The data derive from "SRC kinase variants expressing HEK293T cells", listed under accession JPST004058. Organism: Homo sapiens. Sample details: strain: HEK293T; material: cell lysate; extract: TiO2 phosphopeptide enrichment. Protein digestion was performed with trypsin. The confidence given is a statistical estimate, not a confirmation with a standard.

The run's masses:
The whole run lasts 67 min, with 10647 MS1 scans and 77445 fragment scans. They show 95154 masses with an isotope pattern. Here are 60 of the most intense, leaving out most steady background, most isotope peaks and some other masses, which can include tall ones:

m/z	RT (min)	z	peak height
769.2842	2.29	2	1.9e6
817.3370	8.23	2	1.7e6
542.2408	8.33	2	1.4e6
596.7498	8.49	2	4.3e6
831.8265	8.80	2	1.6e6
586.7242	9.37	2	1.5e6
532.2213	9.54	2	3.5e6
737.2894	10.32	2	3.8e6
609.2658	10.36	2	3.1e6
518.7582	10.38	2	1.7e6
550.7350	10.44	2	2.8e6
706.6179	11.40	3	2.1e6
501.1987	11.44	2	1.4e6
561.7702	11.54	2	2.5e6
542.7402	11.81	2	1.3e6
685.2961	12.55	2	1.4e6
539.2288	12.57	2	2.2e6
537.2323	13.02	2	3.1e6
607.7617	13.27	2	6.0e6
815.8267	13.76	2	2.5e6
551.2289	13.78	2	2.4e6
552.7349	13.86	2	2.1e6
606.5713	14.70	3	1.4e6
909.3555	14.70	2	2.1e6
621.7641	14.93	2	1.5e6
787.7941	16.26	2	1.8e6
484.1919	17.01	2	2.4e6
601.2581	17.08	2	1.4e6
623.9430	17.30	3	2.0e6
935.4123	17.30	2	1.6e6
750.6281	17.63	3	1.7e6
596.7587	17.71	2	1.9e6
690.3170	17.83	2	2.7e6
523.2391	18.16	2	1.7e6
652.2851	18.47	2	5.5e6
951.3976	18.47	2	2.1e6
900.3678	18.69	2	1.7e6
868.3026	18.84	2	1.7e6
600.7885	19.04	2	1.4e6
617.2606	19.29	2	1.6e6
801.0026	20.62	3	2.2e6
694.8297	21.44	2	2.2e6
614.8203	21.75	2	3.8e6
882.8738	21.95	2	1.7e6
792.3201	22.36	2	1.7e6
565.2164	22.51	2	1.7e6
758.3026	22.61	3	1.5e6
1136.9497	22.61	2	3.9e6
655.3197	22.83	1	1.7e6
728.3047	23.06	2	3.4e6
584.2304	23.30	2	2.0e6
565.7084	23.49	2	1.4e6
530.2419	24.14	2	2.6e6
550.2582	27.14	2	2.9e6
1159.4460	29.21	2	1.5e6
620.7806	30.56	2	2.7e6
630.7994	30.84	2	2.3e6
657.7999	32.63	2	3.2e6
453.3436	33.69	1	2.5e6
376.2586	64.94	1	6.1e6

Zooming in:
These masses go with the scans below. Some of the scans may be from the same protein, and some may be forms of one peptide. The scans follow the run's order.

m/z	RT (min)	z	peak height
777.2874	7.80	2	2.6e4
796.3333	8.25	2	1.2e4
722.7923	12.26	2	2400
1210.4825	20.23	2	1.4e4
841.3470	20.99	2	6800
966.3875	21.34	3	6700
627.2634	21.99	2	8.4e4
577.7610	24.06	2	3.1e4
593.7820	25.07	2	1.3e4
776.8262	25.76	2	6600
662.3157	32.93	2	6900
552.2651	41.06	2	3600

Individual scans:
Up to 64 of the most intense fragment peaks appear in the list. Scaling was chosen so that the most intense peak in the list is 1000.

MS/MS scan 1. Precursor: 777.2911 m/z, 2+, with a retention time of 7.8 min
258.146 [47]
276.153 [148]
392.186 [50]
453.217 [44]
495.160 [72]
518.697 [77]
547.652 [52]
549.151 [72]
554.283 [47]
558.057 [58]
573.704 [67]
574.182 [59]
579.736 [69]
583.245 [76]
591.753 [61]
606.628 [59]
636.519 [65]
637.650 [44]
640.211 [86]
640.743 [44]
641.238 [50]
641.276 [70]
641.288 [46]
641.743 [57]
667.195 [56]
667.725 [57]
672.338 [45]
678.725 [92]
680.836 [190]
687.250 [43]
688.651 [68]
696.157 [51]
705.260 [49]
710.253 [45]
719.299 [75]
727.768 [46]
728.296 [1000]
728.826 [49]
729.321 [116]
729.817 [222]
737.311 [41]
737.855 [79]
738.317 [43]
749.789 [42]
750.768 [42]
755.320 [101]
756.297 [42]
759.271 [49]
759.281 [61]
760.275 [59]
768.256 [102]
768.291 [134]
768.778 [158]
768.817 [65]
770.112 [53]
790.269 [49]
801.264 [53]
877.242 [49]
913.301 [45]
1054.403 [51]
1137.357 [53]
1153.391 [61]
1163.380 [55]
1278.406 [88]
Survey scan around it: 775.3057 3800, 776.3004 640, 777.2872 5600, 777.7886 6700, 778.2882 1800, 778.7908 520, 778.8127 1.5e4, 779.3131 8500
Assigned peaks: 276.153 [y2 +EK], 641.276 [y5 +SYD], 755.320 [y6 +N], 640.743 [y10++], 705.260 [y11++ +E], 913.301 [b8], 1163.380 [b10 +SY], 1278.406 [b11 +D], 258.146 [y2-H2O], 737.311 [y6-H2O], 1054.403 [y9-H3PO4], 591.753 [y10-H3PO4++], 667.195 [b6-NH3], 728.296 [precursor-H3PO4++], 768.291 [precursor-H2O++], 768.778 [precursor-NH3++]
Best hit: GSEKS(ph)DDNSYDEK [very strong, 98%]

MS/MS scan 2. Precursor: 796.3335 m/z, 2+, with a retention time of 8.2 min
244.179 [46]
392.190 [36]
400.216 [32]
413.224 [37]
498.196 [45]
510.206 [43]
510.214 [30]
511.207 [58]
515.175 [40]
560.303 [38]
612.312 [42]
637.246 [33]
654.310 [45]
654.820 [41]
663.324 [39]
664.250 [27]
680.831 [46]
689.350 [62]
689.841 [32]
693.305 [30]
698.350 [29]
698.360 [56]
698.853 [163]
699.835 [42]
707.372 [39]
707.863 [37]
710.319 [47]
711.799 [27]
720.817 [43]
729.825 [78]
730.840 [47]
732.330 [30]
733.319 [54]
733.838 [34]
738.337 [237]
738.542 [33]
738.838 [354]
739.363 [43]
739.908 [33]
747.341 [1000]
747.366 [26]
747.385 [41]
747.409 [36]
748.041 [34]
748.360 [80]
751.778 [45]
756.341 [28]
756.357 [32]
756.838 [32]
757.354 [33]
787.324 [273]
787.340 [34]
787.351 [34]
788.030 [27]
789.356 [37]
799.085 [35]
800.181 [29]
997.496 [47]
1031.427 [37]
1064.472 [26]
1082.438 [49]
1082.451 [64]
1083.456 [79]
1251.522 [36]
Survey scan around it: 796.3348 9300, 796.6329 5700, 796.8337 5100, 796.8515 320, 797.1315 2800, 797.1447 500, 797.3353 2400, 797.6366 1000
Assigned peaks: 498.196 [y4], 1082.451 [y10], 510.206 [b4], 400.216 [y4-H3PO4], 747.341 [precursor-H3PO4++], 787.324 [precursor-H2O++], 1083.456 [y10 iso1]
Best hit: VRSS(ph)PSGNTQSS(ph)PK [very weak, 25%]; or VRSS(ph)PSGNTQS(ph)SPK [very weak, 15%]; or VRS(ph)SPSGNTQSS(ph)PK [very weak, 10%]; or VRS(ph)SPSGNTQS(ph)SPK [very weak, 5%]

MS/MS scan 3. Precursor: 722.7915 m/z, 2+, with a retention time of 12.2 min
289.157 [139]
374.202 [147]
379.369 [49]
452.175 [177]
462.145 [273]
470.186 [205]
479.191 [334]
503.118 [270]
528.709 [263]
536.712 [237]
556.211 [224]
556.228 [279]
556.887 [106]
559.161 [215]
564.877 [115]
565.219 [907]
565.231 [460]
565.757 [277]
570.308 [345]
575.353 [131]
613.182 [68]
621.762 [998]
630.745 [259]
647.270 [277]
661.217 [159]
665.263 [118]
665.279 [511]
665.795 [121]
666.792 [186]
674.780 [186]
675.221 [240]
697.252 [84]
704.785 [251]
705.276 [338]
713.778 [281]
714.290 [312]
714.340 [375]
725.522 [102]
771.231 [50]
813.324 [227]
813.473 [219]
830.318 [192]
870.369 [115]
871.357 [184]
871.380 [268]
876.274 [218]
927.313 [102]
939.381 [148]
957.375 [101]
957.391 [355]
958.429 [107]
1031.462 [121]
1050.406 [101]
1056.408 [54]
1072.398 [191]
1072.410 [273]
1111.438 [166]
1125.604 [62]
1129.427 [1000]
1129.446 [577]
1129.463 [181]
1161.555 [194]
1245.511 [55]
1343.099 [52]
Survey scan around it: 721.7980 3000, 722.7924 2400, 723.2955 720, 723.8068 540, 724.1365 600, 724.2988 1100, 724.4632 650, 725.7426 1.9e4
Assigned peaks: 570.308 [y5], 813.324 [y6 +Y(ph)], 957.375 [y8 +SG], 479.191 [y8++], 1072.410 [y9 +D], 536.712 [y9++], 1129.427 [y10 +G], 565.219 [y10++], 621.762 [y11++ +L], 665.279 [y12++ +S], 939.381 [y8-H2O], 1111.438 [y10-H2O], 556.211 [y10-H2O++], 470.186 [b5-H2O], 713.778 [precursor-H2O++], 714.290 [precursor-NH3++], 503.118 [internal-DSGY(ph)]
Best hit: DSLGDSGY(ph)ASQHK [very strong, 98%]

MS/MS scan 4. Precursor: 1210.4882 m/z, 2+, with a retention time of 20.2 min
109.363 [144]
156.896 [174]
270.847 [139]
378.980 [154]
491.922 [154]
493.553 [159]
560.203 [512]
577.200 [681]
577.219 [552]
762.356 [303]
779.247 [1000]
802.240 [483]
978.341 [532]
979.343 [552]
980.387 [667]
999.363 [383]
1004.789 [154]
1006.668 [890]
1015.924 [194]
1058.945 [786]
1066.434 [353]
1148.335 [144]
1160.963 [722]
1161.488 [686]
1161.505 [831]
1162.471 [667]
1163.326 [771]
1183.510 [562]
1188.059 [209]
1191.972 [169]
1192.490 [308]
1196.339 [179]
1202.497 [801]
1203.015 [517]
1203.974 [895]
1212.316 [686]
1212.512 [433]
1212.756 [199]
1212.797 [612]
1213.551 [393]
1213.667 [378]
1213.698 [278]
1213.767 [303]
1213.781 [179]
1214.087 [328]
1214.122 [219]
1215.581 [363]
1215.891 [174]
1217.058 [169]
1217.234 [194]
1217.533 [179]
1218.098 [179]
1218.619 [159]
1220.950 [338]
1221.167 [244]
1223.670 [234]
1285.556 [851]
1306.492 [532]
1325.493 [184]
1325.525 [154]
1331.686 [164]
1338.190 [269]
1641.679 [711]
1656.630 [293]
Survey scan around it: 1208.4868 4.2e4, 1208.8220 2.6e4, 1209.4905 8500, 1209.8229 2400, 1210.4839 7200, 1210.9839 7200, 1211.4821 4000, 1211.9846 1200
Assigned peaks: 1183.510 [y10], 1641.679 [y15], 577.200 [b6], 779.247 [b8 +SD], 978.341 [b10 +QA], 1306.492 [b14-H2O], 1161.488 [precursor-H3PO4++], 979.343 [b10 iso1]
Best hit: MGSDGESDQASATSSDEVQS(ph)PVR [weak, 60%]

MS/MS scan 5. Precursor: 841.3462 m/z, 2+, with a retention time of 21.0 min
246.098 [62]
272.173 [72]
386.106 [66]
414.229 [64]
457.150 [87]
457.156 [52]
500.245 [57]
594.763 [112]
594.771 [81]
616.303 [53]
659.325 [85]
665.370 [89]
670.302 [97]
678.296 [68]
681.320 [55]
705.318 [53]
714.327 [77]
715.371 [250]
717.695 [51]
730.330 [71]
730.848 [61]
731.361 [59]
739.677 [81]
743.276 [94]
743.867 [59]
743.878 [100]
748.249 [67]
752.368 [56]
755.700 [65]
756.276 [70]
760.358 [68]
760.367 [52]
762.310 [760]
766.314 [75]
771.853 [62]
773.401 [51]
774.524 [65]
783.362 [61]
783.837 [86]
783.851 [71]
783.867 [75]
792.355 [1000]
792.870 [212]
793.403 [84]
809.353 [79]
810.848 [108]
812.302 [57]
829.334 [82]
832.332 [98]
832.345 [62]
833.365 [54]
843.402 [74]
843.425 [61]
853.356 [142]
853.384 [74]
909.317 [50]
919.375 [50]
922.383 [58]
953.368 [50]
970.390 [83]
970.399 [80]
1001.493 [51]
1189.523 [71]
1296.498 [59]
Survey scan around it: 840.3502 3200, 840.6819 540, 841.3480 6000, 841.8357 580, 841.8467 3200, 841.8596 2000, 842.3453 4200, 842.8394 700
Assigned peaks: 272.173 [y2 +PR], 853.356 [y7], 594.763 [y10++ +PTH], 762.310 [y13++ +PAS(ph)], 829.334 [b8], 731.361 [b8-H3PO4], 792.355 [precursor-H3PO4++], 832.345 [precursor-H2O++]
Best hit: SAPAS(ph)PTHPGLM(ox)S(ph)PR [moderate, 65%]; or SAPASPT(ph)HPGLM(ox)S(ph)PR [very weak, 15%]

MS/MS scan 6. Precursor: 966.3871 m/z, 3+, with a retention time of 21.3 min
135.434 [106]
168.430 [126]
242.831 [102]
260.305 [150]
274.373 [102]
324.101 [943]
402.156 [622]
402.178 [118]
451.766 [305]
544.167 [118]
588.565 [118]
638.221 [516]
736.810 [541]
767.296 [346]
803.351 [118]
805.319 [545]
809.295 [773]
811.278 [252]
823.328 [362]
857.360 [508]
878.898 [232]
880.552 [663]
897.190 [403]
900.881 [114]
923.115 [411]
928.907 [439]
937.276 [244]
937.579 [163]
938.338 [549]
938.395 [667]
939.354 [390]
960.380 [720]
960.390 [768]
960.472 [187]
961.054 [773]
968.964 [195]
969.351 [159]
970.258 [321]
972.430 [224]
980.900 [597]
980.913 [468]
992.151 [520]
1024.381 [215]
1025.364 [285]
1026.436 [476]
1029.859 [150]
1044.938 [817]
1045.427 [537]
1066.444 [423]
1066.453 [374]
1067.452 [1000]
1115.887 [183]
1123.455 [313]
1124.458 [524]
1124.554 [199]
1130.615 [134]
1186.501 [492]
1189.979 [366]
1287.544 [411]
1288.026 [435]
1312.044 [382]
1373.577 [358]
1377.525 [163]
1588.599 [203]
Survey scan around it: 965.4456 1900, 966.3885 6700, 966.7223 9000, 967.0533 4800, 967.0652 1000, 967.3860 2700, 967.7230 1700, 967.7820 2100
Assigned peaks: 809.295 [y6], 1024.381 [y9 +SGA], 1123.455 [y10 +V], 1066.444 [y19++], 1287.544 [y23++], 324.101 [b2 +YC(cam)], 638.221 [b5 +ADQ], 980.900 [b17++], 1044.938 [b19++ +GA], 960.380 [precursor-H2O+++]
Best hit: YC(cam)ADQQPENHEVDTSVSGAGC(cam)TTY(ph)K [strong, 90%]

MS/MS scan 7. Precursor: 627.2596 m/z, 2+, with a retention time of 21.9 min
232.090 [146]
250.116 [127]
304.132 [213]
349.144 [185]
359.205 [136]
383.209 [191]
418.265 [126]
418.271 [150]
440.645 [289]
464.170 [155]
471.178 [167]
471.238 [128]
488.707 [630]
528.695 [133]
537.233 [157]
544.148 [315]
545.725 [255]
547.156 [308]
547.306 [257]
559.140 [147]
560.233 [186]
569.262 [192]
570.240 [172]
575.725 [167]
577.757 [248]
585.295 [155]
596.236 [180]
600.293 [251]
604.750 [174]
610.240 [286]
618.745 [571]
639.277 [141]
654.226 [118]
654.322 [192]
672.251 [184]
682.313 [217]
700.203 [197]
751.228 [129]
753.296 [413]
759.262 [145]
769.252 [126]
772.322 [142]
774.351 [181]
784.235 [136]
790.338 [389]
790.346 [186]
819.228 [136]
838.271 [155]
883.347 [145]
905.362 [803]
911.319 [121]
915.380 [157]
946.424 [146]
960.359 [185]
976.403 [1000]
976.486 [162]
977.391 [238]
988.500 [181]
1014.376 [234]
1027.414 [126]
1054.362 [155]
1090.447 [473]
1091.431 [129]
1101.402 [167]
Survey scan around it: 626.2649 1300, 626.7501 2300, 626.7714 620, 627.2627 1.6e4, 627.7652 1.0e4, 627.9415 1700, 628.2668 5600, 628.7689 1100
Assigned peaks: 418.265 [y4], 547.306 [y5 +E], 790.338 [y6 +Y(ph)], 905.362 [y7 +D], 976.403 [y8 +A], 488.707 [y8++], 1090.447 [y9 +N], 545.725 [y9++], 349.144 [b3 +YNA], 464.170 [b4 +D], 772.322 [y6-H2O], 819.228 [b6-NH3], 250.116 [a2], 618.745 [precursor-NH3++], 559.140 [internal-ADY(ph)E]
Best hit: YNADY(ph)ELSAK [very strong, 99%]

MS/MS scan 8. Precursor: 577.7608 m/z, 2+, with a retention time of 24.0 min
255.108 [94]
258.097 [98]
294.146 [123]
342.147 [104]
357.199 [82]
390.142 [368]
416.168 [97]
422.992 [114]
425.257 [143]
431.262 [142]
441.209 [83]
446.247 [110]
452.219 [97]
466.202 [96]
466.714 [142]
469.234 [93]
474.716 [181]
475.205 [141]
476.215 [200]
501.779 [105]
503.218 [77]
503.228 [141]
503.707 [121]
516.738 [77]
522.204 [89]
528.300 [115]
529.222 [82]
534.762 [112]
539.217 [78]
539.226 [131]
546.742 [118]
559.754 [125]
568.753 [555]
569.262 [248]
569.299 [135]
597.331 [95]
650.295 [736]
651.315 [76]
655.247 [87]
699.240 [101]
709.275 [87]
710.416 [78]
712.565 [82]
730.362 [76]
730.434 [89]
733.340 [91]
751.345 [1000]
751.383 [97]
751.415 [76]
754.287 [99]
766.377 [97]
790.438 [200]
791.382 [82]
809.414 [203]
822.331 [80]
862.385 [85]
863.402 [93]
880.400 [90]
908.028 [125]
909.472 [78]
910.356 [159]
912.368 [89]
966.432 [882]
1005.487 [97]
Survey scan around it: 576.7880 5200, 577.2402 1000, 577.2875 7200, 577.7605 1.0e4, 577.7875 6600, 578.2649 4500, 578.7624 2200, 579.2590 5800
Assigned peaks: 390.142 [y2 +Y(ph)K], 503.228 [y3 +I], 650.295 [y4 +F], 751.345 [y5 +T], 966.432 [y7 +SQ], 474.716 [y7-H2O++], 475.205 [y7-NH3++], 568.753 [precursor-H2O++]
Best hit: STSQTFIY(ph)K [very strong, 99%]

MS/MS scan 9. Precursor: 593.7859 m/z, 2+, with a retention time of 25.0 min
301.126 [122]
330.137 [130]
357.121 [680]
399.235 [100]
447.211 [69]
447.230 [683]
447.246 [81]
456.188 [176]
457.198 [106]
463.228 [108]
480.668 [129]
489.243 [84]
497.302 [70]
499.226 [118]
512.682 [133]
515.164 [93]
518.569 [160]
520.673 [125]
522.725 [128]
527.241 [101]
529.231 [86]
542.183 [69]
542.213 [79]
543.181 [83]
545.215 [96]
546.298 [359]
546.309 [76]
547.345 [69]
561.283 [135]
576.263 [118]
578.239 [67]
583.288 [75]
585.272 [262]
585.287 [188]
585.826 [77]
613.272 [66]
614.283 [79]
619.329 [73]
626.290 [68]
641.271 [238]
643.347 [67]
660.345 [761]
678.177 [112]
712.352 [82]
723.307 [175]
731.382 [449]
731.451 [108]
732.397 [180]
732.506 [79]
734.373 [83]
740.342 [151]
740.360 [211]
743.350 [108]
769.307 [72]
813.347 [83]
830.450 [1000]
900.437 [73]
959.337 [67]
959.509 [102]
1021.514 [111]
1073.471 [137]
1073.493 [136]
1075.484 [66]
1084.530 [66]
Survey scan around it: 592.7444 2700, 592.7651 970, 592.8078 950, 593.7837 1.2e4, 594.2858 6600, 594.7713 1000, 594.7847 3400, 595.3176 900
Assigned peaks: 447.230 [y4], 546.298 [y5 +V], 660.345 [y6 +N], 731.382 [y7 +A], 830.450 [y8 +V], 1073.471 [y9 +Y(ph)], 357.121 [b2 +LY(ph)], 456.188 [b3 +V], 641.271 [b5 +AN], 740.342 [b6 +V], 723.307 [b6-NH3], 613.272 [a5], 585.272 [precursor-NH3++]
Best hit: LY(ph)VANVGTNR [very strong, 99%]

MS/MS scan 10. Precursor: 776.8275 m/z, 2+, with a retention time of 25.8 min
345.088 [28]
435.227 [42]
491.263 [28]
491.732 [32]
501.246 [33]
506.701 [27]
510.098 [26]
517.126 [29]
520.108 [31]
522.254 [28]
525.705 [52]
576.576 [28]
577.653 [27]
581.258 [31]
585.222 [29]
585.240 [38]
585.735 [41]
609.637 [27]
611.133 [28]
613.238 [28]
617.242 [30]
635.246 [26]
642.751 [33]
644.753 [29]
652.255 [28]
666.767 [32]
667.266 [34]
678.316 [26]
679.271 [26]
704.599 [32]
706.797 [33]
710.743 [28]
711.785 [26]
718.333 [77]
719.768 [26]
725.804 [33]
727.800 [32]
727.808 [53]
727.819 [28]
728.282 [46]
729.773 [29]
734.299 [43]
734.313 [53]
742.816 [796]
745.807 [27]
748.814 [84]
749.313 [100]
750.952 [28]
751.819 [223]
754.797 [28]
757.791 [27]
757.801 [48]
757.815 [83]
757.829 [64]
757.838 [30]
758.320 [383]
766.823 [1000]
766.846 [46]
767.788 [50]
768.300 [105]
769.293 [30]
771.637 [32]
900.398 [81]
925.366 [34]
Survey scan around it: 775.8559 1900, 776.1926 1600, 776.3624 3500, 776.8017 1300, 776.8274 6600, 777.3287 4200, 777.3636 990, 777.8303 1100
Assigned peaks: nothing assigned
Best hit: no peptide assigned

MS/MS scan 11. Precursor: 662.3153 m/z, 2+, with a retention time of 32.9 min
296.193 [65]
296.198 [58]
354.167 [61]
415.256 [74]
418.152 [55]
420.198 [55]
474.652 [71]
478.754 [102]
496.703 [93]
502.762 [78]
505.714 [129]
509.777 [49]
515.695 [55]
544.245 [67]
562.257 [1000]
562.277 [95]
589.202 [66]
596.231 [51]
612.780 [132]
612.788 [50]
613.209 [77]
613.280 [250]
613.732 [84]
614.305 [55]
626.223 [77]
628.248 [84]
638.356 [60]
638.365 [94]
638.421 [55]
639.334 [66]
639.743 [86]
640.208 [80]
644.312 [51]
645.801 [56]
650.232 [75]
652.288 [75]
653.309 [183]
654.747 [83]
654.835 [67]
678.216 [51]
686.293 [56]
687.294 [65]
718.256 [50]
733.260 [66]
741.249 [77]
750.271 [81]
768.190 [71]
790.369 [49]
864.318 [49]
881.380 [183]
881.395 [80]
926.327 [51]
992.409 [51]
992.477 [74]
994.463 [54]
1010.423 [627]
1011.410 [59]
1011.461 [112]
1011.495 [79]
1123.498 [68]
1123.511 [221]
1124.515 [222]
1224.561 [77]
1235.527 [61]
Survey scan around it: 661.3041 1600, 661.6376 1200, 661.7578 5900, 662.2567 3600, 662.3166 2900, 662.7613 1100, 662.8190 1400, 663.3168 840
Assigned peaks: 638.356 [y5], 881.380 [y6 +Y(ph)], 1010.423 [y7 +E], 505.714 [y7++], 1123.511 [y8 +I], 562.257 [y8++], 1224.561 [y9 +T], 612.780 [y9++], 992.409 [y7-H2O], 496.703 [y7-H2O++], 296.198 [b3-H2O], 653.309 [precursor-H2O++], 1124.515 [y8 iso1]
Best hit: VTIEY(ph)YSQLK [strong, 95%]

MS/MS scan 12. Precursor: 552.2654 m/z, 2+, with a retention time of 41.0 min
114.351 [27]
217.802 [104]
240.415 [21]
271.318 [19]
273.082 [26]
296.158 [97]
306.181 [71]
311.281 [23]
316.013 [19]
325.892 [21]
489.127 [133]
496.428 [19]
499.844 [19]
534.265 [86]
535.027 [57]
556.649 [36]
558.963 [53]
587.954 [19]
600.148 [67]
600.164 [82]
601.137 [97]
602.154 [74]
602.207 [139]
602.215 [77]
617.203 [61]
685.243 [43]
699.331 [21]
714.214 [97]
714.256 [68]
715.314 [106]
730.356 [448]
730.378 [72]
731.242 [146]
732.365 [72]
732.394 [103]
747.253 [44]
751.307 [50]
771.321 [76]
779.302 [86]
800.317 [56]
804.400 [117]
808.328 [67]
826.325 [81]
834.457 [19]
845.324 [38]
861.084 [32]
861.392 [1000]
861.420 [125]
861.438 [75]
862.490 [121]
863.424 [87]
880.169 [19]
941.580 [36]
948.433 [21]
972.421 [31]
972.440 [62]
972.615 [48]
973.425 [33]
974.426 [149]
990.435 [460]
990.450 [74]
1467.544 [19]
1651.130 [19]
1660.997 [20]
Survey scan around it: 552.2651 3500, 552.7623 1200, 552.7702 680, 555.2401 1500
Assigned peaks: 730.356 [y5], 861.392 [y6 +M], 990.435 [y7 +E], 617.203 [b4], 731.242 [b5 +N], 972.421 [y7-H2O], 714.214 [b5-NH3], 826.325 [b6-H2O], 602.207 [internal-MY(ph)NI], 973.425 [y7-H2O iso1]
Best hit: LEMY(ph)NILK [very strong, 99%]

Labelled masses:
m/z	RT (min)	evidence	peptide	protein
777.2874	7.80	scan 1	GSEKS(ph)DDNSYDEK	SARS1
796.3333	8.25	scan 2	VRSS(ph)PSGNTQSS(ph)PK (only a guess)	BCL9, if the peptide is right
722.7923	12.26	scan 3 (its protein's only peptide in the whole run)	DSLGDSGY(ph)ASQHK	FOXN3 (rests on one peptide)
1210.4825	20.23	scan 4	MGSDGESDQASATSSDEVQS(ph)PVR (uncertain)	CDK16 (or a close relative), if the peptide is right
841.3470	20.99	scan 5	SAPAS(ph)PTHPGLM(ox)S(ph)PR (uncertain)	FOXK1, if the peptide is right
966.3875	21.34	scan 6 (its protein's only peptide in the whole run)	YC(cam)ADQQPENHEVDTSVSGAGC(cam)TTY(ph)K	RIMOC1 (rests on one peptide)
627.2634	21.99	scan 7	YNADY(ph)ELSAK	MTX3
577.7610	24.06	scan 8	STSQTFIY(ph)K	KDM1A
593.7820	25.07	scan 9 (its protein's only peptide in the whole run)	LY(ph)VANVGTNR	TAB1 (rests on one peptide)
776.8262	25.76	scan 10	unknown	-
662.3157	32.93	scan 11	VTIEY(ph)YSQLK	ALDH9A1
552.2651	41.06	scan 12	LEMY(ph)NILK	TARS1